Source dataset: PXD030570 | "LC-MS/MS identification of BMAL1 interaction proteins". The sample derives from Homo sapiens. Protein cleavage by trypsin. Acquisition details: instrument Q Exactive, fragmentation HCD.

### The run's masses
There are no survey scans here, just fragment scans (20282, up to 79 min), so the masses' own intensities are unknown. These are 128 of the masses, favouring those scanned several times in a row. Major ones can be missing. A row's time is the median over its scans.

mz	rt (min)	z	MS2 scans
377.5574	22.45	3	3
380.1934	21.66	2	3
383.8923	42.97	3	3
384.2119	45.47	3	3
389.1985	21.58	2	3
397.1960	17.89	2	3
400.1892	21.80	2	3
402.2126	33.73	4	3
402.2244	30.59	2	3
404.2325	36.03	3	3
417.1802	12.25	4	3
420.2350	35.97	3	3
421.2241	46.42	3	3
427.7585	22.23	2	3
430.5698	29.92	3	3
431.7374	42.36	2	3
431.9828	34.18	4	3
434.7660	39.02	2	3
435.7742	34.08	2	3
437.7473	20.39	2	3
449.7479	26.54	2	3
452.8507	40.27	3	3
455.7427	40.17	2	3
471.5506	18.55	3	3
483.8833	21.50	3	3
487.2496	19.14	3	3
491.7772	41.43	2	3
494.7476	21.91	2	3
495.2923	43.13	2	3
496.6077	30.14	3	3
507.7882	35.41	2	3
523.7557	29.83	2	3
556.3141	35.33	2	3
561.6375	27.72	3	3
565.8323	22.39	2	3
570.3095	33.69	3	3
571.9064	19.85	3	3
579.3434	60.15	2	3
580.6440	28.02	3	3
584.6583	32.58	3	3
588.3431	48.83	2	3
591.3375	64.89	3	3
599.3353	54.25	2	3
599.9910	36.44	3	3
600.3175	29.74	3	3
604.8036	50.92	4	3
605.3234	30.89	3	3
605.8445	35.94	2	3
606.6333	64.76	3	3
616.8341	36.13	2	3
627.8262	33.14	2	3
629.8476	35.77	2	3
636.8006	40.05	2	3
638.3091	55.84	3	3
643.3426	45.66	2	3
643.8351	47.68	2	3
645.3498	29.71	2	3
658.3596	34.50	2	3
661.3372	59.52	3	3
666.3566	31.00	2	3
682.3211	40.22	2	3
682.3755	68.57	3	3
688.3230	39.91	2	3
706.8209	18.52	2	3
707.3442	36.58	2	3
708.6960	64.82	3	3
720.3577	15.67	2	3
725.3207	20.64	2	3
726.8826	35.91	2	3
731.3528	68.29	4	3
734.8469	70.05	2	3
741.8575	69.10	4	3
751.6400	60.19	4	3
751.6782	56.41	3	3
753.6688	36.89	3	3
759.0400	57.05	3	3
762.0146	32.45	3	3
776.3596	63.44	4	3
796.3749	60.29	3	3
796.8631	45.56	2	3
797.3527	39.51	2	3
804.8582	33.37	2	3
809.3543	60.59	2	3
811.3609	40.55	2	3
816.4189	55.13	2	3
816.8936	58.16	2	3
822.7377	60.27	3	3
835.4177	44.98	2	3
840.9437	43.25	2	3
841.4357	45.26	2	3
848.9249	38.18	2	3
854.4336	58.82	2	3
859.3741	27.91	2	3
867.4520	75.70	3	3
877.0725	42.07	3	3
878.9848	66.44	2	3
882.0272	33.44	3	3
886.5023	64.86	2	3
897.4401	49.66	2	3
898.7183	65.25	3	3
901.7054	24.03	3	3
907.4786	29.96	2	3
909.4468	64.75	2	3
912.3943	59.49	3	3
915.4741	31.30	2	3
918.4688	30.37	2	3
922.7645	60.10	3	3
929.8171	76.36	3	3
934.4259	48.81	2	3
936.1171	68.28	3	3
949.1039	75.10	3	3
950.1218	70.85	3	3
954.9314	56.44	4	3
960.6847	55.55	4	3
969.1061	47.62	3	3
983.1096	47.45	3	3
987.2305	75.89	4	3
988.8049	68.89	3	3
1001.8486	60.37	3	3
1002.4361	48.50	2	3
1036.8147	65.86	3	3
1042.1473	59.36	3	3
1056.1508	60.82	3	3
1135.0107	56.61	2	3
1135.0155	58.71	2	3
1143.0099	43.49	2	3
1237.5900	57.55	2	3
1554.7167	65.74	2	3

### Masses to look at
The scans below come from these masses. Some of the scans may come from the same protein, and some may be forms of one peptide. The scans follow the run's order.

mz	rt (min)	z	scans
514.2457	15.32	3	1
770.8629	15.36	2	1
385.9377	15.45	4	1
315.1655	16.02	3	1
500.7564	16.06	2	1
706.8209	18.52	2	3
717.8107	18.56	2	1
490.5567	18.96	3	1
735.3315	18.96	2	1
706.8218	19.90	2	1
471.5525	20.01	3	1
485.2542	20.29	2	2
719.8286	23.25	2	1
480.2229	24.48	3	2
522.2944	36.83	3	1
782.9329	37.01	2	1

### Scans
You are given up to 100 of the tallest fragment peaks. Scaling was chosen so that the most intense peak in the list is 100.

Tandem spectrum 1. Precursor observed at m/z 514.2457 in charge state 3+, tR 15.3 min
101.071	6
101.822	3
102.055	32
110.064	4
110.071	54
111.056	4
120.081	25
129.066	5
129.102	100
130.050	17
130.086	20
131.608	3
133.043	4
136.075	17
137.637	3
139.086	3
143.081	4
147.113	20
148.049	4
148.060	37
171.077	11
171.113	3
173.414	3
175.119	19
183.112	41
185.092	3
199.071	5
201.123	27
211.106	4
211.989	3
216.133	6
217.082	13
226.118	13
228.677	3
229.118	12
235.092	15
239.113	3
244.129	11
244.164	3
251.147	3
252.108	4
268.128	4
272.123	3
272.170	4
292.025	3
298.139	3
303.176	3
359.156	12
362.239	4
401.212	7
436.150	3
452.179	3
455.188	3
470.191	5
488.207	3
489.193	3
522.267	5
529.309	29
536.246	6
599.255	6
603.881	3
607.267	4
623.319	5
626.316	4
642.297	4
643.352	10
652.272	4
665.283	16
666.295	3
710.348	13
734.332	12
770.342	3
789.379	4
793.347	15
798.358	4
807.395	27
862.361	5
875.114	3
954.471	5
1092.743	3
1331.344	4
Matched peaks: 102.055 (immonium E), 120.081 (immonium F), 129.102 (y1-18), 130.086 (y1-17), 133.043 (immonium C(cam)), 147.113 (y1), 201.123 (a2), 211.106 (b2-18), 229.118 (b2), 359.156 (b6-17(2+)), 362.239 (y3), 436.150 (internal STC(cam)S), 522.267 (y4), 623.319 (y5), 710.348 (y6), 734.332 (b6), 789.379 (y7-18), 807.395 (y7), 954.471 (y8)
ID: VEDKDFPSTC(cam)SKK
Estimated confidence: 90%

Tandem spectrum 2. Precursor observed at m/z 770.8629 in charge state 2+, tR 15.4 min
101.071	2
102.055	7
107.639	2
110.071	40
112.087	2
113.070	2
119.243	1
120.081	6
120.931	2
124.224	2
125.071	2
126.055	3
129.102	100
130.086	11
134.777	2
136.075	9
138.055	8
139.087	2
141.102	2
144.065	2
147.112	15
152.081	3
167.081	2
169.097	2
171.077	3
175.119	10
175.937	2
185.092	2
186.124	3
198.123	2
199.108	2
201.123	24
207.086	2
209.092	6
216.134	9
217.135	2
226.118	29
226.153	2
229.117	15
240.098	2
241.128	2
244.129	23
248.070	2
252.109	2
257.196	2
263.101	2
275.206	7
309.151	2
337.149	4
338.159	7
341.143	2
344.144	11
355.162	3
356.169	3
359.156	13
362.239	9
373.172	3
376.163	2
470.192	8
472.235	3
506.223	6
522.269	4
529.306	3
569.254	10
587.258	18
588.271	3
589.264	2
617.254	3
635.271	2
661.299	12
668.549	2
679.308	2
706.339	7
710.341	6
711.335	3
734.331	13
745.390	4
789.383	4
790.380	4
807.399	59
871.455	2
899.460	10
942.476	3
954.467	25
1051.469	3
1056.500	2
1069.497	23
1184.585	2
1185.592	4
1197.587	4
Same neutral mass as scan 1, at another charge and at about the same time. Shared peaks include scan 1's b2, b6, y1, y3, y4, y6, y7 and y8.
Matched peaks: 102.055 (immonium E), 120.081 (immonium F), 129.102 (y1-18), 130.086 (y1-17), 147.112 (y1), 167.081 (internal PS-18), 185.092 (internal PS), 198.123 (internal SK-18), 201.123 (a2), 216.134 (internal SK), 229.117 (b2), 244.129 (internal DK), 248.070 (internal C(cam)S), 257.196 (y2-18), 263.101 (internal DF), 275.206 (y2), 344.144 (b3), 355.162 (internal EDK-18), 359.156 (b6-17(2+)), 362.239 (y3), 373.172 (internal EDK), 376.163 (internal C(cam)SK), 472.235 (b4), 506.223 (internal DKDF), 522.269 (y4), 569.254 (b5-18), 587.258 (b5), 706.339 (a6), 710.341 (y6), 734.331 (b6), 789.383 (y7-18), 790.380 (y7-17), 807.399 (y7), 954.467 (y8), 1051.469 (y9-18), 1069.497 (y9), 1197.587 (y10)
ID: VEDKDFPSTC(cam)SKK
Estimated confidence: 90%

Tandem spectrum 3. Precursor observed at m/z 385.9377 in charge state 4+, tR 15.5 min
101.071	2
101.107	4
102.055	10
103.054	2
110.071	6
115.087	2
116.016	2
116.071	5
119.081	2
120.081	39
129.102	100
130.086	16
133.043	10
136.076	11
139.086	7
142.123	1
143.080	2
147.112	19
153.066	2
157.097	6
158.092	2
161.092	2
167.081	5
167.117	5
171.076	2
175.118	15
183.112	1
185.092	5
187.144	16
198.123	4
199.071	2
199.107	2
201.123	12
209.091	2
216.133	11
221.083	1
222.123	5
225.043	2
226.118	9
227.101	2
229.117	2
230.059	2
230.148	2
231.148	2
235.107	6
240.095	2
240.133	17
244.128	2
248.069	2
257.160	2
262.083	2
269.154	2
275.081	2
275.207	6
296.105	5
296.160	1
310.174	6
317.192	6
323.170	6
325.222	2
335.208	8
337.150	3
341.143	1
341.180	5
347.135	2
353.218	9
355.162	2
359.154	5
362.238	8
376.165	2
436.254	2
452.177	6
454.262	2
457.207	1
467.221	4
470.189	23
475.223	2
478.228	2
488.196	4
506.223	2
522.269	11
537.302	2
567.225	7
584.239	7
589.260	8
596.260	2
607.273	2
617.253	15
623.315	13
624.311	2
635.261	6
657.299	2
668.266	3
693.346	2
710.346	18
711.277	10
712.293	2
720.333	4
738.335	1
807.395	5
The same neutral mass as scan 1, in a different charge state and at about the same time. Shared peaks include that scan's b2, y1, y3, y4, y5, y6 and y7.
Matched peaks: 101.107 (immonium K), 102.055 (immonium E), 120.081 (immonium F), 129.102 (y1-18), 130.086 (y1-17), 133.043 (immonium C(cam)), 147.112 (y1), 201.123 (a2), 229.117 (b2), 275.207 (y2), 359.154 (b6-17(2+)), 362.238 (y3), 376.165 (internal C(cam)SK), 488.196 (internal EDKD), 506.223 (internal DKDF), 522.269 (y4), 623.315 (y5), 710.346 (y6), 807.395 (y7)
ID: VEDKDFPSTC(cam)SKK
Estimated confidence: 99%

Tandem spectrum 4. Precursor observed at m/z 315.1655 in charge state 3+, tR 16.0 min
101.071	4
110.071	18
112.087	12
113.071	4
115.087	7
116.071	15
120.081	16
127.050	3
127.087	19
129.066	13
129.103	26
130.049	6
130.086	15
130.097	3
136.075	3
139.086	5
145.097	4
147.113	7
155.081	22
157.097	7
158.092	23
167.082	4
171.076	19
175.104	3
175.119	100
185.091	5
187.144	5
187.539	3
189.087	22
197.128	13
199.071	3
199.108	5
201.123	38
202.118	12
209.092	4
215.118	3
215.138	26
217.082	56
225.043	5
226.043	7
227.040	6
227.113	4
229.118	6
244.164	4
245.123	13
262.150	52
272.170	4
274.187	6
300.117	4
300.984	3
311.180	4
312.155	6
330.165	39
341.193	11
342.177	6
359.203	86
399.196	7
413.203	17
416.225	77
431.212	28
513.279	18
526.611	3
Matched peaks: 112.087 (immonium R-17), 127.087 (internal PG-28), 155.081 (internal PG), 157.097 (internal PS-28), 158.092 (y1-17), 167.082 (internal PS-18), 175.119 (y1), 185.091 (internal PS), 187.144 (internal IT-28), 189.087 (a2), 197.128 (internal IT-18), 199.071 (b2-18), 199.108 (internal TP), 201.123 (internal DI-28), 215.138 (internal IT), 217.082 (b2), 229.118 (internal DI), 245.123 (y2-17), 262.150 (y2), 312.155 (b3-18), 330.165 (b3), 341.193 (y3-18), 342.177 (y3-17), 359.203 (y3), 399.196 (y4-17), 413.203 (b4-18), 416.225 (y4), 431.212 (b4), 513.279 (y5)
ID: TDITPGPSR
Estimated confidence: 99%

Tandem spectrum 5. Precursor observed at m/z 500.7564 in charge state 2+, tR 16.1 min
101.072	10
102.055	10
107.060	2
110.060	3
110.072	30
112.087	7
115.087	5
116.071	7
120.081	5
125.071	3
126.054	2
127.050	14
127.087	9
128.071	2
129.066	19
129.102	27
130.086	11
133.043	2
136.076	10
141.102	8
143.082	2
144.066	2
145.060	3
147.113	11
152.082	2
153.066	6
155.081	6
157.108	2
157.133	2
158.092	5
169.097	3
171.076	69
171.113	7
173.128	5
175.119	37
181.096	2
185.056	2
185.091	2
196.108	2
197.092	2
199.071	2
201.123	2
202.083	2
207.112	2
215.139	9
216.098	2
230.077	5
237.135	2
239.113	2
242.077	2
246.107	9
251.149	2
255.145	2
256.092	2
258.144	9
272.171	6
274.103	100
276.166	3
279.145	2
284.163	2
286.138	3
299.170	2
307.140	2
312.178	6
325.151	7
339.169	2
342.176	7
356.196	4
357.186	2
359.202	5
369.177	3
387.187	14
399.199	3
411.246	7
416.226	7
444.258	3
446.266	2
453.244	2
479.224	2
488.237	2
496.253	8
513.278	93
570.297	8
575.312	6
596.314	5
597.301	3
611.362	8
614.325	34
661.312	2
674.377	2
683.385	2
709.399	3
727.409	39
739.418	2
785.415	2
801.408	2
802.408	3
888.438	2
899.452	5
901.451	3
Against scan 4, the neutral mass is about 57.02 Da heavier. Recurring here: that scan's y1, y3, y4 and y5. Shifted by that mass: that scan's b2 to 274.103, b3 to 387.187, b4 to 488.237.
Matched peaks: 112.087 (immonium R-17), 127.087 (internal PG-28), 155.081 (internal PG), 157.108 (y1-18), 158.092 (y1-17), 175.119 (y1), 185.091 (internal PS), 215.139 (internal IT), 246.107 (a2), 256.092 (b2-18), 258.144 (internal D(cam)I-28), 274.103 (b2), 286.138 (internal D(cam)I), 342.176 (y3-17), 359.202 (y3), 369.177 (b3-18), 387.187 (b3), 399.199 (y4-17), 416.226 (y4), 488.237 (b4), 496.253 (y5-17), 513.278 (y5), 596.314 (y6-18), 597.301 (y6-17), 614.325 (y6), 709.399 (y7-18), 727.409 (y7), 899.452 (y8)
ID: TD(cam)ITPGPSR
Estimated confidence: 85%

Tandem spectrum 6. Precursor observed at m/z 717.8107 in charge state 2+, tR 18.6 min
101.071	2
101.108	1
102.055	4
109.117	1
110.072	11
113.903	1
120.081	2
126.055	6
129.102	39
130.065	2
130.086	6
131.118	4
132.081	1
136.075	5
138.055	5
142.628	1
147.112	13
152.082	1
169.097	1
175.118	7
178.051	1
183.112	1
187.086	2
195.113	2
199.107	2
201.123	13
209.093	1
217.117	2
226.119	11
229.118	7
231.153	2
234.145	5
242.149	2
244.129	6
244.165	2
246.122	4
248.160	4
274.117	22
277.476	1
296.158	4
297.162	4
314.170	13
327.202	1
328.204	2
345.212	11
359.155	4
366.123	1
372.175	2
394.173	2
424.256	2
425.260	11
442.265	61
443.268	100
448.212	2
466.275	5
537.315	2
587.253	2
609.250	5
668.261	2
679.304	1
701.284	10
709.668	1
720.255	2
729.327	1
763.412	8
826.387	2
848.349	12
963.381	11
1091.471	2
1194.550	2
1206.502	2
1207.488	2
Matched peaks: 101.108 (immonium K), 102.055 (immonium E), 120.081 (immonium F), 129.102 (y1-18), 130.086 (y1-17), 147.112 (y1), 201.123 (a2), 217.117 (y2-17), 229.118 (b2), 234.145 (y2), 394.173 (y3), 609.250 (b5), 679.304 (y6), 963.381 (y8), 1091.471 (y9), 1206.502 (y10)
ID: VEDKDFPSTC(cam)SK with a sodium ion in place of a proton (+21.982 Da) (unlocalised)
Estimated confidence: 40%

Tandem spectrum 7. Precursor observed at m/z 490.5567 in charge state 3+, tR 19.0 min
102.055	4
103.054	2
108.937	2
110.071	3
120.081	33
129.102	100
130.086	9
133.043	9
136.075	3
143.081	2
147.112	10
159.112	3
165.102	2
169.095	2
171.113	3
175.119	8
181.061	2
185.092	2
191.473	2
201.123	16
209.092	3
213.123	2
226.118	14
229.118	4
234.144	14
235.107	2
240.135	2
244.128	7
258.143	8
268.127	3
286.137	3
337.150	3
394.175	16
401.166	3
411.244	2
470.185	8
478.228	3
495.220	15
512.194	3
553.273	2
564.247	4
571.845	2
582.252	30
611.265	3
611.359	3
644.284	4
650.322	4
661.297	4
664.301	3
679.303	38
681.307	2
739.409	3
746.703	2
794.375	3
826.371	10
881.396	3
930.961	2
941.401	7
Matched peaks: 102.055 (immonium E), 120.081 (immonium F), 129.102 (a1), 130.086 (y1-17), 133.043 (immonium C(cam)), 147.112 (y1), 185.092 (internal PS), 234.144 (y2), 244.128 (internal DK), 258.143 (a2), 268.127 (b2-18), 286.137 (b2), 394.175 (y3), 401.166 (b3), 495.220 (y4), 564.247 (y5-18), 582.252 (y5), 644.284 (b5), 661.297 (y6-18), 679.303 (y6), 826.371 (y7), 941.401 (y8)
ID: (cam)-VEDKDFPSTC(cam)SK
Estimated confidence: 65%

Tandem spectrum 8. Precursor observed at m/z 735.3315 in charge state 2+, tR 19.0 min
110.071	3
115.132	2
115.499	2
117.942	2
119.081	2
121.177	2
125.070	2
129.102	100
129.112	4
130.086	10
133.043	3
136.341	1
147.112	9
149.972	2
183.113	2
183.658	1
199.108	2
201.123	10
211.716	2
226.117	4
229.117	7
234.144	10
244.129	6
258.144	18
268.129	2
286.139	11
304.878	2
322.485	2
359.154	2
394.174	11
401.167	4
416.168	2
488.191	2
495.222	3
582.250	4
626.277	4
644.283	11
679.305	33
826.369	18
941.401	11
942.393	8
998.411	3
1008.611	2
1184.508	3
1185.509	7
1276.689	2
Matched peaks: 129.102 (a1), 130.086 (y1-17), 133.043 (immonium C(cam)), 147.112 (y1), 234.144 (y2), 244.129 (internal DK), 258.144 (a2), 268.129 (b2-18), 286.139 (b2), 359.154 (internal DKD), 394.174 (y3), 401.167 (b3), 495.222 (y4), 582.250 (y5), 626.277 (b5-18), 644.283 (b5), 679.305 (y6), 826.369 (y7), 941.401 (y8), 1184.508 (y10)
ID: (cam)-VEDKDFPSTC(cam)SK
Estimated confidence: 70%

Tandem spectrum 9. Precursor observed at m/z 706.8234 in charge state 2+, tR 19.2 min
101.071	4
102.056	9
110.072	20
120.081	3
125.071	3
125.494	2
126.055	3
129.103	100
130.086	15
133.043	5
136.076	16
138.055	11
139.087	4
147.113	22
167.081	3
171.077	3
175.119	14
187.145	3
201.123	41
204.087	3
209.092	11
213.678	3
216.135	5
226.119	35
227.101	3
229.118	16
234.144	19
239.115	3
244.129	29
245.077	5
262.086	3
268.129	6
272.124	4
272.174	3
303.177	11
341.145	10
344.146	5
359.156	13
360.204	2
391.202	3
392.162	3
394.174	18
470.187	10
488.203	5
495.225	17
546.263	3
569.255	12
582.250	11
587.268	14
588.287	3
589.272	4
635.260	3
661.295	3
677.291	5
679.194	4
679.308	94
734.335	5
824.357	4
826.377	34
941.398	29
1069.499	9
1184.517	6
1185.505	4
Compared with scan 2, the neutral mass is about 128.08 Da lighter. Shared peaks include scan 2's b2, b3, b5, b6 and y1. Shifted by that mass: that scan's y6 to 582.250 (y5 here), y7 to 679.308 (y6 here), y8 to 826.377 (y7 here), y9 to 941.398 (y8 here), y10 to 1069.499 (y9 here).
Matched peaks: 102.056 (immonium E), 120.081 (immonium F), 129.103 (y1-18), 130.086 (y1-17), 133.043 (immonium C(cam)), 147.113 (y1), 201.123 (a2), 216.135 (y2-18), 229.118 (b2), 234.144 (y2), 244.129 (internal DK), 245.077 (internal ED), 262.086 (internal TC(cam)), 344.146 (b3), 359.156 (b6-17(2+)), 394.174 (y3), 488.203 (internal EDKD), 495.225 (y4), 569.255 (b5-18), 582.250 (y5), 587.268 (b5), 661.295 (y6-18), 679.308 (y6), 734.335 (b6), 826.377 (y7), 941.398 (y8), 1069.499 (y9), 1184.517 (y10)
ID: VEDKDFPSTC(cam)SK
Estimated confidence: 99%

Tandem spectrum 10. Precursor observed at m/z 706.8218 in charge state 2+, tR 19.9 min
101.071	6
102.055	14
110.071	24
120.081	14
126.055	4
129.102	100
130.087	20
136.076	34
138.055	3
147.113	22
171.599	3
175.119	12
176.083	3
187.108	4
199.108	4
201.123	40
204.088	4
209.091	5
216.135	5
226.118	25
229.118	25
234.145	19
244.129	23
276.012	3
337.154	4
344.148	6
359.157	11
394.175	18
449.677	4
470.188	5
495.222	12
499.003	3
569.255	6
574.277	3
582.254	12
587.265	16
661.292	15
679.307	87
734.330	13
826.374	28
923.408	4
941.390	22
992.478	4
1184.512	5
The same precursor as scan 9. Recurring here: that scan's y2, y3, y4, y5, y6, y7, y8 and y10.
Matched peaks: 102.055 (immonium E), 120.081 (immonium F), 129.102 (y1-18), 130.087 (y1-17), 147.113 (y1), 201.123 (a2), 216.135 (y2-18), 229.118 (b2), 234.145 (y2), 244.129 (internal DK), 344.148 (b3), 359.157 (b6-17(2+)), 394.175 (y3), 495.222 (y4), 569.255 (b5-18), 582.254 (y5), 587.265 (b5), 661.292 (y6-18), 679.307 (y6), 734.330 (b6), 826.374 (y7), 941.390 (y8), 1184.512 (y10)
ID: VEDKDFPSTC(cam)SK
Estimated confidence: 99%

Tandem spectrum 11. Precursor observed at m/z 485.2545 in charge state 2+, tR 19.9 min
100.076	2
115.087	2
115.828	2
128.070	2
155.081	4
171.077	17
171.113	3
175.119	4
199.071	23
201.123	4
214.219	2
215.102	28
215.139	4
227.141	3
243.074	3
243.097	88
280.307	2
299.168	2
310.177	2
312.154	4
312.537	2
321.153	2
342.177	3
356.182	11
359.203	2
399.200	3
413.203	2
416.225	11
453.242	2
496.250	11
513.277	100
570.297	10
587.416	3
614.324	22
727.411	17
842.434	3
Compared with scan 4, the neutral mass is about 26.02 Da heavier. Recurring here: that scan's y1, y3, y4 and y5. Moved by the same mass: scan 4's b2 to 243.097, b3 to 356.182.
Matched peaks: 100.076 (a1), 128.070 (b1), 155.081 (internal PG), 175.119 (y1), 215.102 (a2), 215.139 (internal IT), 243.097 (b2), 342.177 (y3-17), 356.182 (b3), 359.203 (y3), 399.200 (y4-17), 416.225 (y4), 496.250 (y5-17), 513.277 (y5), 614.324 (y6), 727.411 (y7), 842.434 (y8)
ID: (+26)-TDITPGPSR
Estimated confidence: 85%

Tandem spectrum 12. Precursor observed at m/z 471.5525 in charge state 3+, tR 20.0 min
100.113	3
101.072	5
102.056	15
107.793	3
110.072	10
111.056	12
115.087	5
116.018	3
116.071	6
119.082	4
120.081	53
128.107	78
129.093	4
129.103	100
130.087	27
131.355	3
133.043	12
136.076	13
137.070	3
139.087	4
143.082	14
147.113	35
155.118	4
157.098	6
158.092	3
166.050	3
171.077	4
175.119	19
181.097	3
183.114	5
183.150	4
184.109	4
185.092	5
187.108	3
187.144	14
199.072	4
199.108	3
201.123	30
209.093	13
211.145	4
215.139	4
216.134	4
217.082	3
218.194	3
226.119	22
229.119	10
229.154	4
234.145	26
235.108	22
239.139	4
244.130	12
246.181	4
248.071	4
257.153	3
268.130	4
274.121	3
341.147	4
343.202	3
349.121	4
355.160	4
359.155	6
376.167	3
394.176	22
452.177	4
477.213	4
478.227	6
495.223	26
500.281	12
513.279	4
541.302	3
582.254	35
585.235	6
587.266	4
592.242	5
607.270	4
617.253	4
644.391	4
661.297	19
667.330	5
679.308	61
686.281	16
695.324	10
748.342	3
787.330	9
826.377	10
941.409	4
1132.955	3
Same neutral mass as scan 9, in a different charge state. The peaks in common include scan 9's y1, y2, y3, y4, y5, y6, y7 and y8.
Matched peaks: 102.056 (immonium E), 120.081 (immonium F), 129.103 (y1-18), 130.087 (y1-17), 133.043 (immonium C(cam)), 147.113 (y1), 201.123 (a2), 216.134 (y2-18), 229.119 (b2), 234.145 (y2), 359.155 (b6-17(2+)), 376.167 (y3-18), 394.176 (y3), 477.213 (y4-18), 495.223 (y4), 582.254 (y5), 587.266 (b5), 661.297 (y6-18), 679.308 (y6), 826.377 (y7), 941.409 (y8)
ID: VEDKDFPSTC(cam)SK
Estimated confidence: 99%

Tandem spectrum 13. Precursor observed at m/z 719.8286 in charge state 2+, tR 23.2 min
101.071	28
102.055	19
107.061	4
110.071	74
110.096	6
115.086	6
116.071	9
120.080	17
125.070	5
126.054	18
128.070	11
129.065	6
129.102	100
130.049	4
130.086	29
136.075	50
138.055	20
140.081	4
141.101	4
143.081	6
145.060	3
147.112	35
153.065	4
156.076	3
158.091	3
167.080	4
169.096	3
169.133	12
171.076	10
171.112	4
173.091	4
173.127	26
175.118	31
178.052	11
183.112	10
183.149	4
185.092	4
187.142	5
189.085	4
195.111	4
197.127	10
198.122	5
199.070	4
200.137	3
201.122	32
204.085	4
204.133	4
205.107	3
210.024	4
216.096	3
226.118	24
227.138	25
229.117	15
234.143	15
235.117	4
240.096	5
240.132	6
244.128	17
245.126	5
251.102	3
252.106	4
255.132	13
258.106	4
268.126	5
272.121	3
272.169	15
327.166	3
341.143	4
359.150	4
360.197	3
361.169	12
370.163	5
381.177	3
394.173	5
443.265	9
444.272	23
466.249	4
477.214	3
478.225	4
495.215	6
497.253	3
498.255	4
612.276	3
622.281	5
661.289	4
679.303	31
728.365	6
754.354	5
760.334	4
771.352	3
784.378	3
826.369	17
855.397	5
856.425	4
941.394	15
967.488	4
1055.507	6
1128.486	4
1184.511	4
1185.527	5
Relative to scan 12, the neutral mass is about 26.01 Da heavier. The peaks in common include that scan's y1, y2, y3, y4, y6, y7 and y8. Moved by the same mass: scan 12's b2 to 255.132.
Matched peaks: 102.055 (immonium E), 120.080 (immonium F), 129.102 (y1-18), 130.086 (y1-17), 147.112 (y1), 227.138 (a2), 234.143 (y2), 255.132 (b2), 370.163 (b3), 394.173 (y3), 477.214 (y4-18), 495.215 (y4), 498.255 (b4), 661.289 (y6-18), 679.303 (y6), 760.334 (b6), 826.369 (y7), 941.394 (y8), 1184.511 (y10)
ID: (+26)-VEDKDFPSTC(cam)SK
Estimated confidence: 90%

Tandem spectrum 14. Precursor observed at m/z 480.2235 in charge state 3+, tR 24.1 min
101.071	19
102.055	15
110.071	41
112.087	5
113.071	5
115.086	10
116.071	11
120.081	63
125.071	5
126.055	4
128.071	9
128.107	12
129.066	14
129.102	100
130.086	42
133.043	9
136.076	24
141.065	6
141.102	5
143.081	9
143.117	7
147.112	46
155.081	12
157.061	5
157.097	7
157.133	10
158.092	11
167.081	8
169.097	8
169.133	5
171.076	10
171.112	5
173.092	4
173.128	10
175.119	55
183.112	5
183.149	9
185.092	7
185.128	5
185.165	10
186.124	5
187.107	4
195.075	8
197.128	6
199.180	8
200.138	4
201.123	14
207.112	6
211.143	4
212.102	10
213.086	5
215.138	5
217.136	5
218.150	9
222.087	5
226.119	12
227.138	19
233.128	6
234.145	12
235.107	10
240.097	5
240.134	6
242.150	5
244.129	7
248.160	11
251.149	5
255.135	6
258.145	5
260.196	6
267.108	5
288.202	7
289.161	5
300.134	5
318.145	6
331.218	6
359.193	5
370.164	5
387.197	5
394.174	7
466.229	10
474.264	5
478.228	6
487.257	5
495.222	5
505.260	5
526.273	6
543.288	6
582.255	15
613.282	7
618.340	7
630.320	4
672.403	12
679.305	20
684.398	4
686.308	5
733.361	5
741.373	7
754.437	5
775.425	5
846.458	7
The same neutral mass as scan 13, at another charge. Shared peaks include scan 13's b2, b3, y1, y2, y3, y4 and y6.
Matched peaks: 102.055 (immonium E), 120.081 (immonium F), 129.102 (y1-18), 130.086 (y1-17), 133.043 (immonium C(cam)), 147.112 (y1), 227.138 (a2), 234.145 (y2), 255.135 (b2), 370.164 (b3), 394.174 (y3), 495.222 (y4), 582.255 (y5), 613.282 (b5), 679.305 (y6)
ID: (+26)-VEDKDFPSTC(cam)SK
Estimated confidence: 85%

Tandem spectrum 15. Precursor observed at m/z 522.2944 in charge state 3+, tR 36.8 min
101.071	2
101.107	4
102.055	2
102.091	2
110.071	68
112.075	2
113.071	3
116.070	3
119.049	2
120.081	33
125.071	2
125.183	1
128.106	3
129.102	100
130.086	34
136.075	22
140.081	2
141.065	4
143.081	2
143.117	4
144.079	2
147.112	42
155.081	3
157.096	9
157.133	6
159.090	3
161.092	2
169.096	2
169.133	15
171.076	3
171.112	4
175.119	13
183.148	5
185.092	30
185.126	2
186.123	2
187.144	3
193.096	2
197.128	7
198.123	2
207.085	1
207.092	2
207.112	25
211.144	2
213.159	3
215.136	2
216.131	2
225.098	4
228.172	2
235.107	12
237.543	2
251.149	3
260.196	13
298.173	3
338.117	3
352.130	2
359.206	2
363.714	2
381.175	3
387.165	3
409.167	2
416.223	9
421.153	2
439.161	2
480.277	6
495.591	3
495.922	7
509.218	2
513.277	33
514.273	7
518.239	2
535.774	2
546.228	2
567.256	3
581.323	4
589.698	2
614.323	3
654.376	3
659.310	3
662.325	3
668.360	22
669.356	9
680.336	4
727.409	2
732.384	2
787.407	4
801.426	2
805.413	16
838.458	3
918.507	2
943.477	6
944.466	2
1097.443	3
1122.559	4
Against scan 11, the neutral mass is about 595.37 Da heavier. Recurring here: that scan's y1, y3, y4, y5, y6 and y7. Shifted by that mass: scan 11's b2 to 838.458 (b8 here).
Matched peaks: 101.107 (immonium K), 157.096 (a2), 175.119 (y1), 185.092 (b2), 298.173 (b3), 359.206 (y3), 416.223 (y4), 513.277 (y5), 614.323 (y6), 727.409 (y7), 838.458 (b8), 943.477 (y9)
ID: (+26)-TGLPVKTDITPGPSR
Estimated confidence: 80%

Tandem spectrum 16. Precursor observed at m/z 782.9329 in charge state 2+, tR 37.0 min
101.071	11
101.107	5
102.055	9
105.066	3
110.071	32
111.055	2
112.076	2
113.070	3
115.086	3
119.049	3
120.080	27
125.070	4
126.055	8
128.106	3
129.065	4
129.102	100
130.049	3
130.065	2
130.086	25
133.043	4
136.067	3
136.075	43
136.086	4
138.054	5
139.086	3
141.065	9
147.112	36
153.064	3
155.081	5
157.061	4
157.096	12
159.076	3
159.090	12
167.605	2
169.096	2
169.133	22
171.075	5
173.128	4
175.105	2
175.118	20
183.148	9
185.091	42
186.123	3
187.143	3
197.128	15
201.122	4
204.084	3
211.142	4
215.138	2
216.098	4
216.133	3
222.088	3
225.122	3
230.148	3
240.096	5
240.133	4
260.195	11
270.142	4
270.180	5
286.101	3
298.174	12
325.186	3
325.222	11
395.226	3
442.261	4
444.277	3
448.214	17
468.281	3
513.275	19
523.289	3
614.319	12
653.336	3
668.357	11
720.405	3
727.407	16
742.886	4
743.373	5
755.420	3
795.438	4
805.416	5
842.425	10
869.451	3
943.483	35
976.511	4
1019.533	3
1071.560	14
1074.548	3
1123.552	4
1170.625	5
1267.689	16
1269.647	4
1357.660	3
Relative to scan 11, the neutral mass is about 595.36 Da heavier. Shared peaks include that scan's y1, y5, y6, y7 and y8.
Matched peaks: 101.107 (immonium K), 157.096 (a2), 175.118 (y1), 185.091 (b2), 270.180 (a3), 298.174 (b3), 325.222 (internal PVK), 395.226 (b4), 513.275 (y5), 614.319 (y6), 727.407 (y7), 842.425 (y8), 943.483 (y9), 1071.560 (y10), 1170.625 (y11), 1267.689 (y12)
ID: (+26)-TGLPVKTDITPGPSR
Estimated confidence: 65%

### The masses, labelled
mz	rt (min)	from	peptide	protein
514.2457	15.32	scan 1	VEDKDFPSTC(cam)SKK	BMAL1
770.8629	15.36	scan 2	VEDKDFPSTC(cam)SKK	BMAL1
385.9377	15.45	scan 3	VEDKDFPSTC(cam)SKK	BMAL1
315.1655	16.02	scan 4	TDITPGPSR	BMAL1
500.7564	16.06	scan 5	TD(cam)ITPGPSR	BMAL1
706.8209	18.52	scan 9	VEDKDFPSTC(cam)SK	BMAL1
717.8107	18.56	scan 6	VEDKDFPSTC(cam)SK plus a sodium ion in place of a proton (+21.982 Da), site not determined (only a guess)	BMAL1, if the peptide is right
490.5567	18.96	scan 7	(cam)-VEDKDFPSTC(cam)SK (uncertain)	BMAL1, if the peptide is right
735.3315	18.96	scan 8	(cam)-VEDKDFPSTC(cam)SK (uncertain)	BMAL1, if the peptide is right
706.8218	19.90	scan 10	VEDKDFPSTC(cam)SK	BMAL1
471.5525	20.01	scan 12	VEDKDFPSTC(cam)SK	BMAL1
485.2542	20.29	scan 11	(+26)-TDITPGPSR	BMAL1
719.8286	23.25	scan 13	(+26)-VEDKDFPSTC(cam)SK	BMAL1
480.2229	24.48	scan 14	(+26)-VEDKDFPSTC(cam)SK	BMAL1
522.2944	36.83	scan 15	(+26)-TGLPVKTDITPGPSR (uncertain)	BMAL1, if the peptide is right
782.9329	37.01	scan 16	(+26)-TGLPVKTDITPGPSR (uncertain)	BMAL1, if the peptide is right

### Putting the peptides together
- Scans 1, 2, 3, 4, 5, 9, 10, 11, 12, 13 and 14: 3 peptides of Basic helix-loop-helix ARNT-like protein 1 (BMAL1, O00327). These scans cover residues 230-238 and 260-272 of its 626 residues. Scans 6, 7, 8, 15 and 16 may belong here too.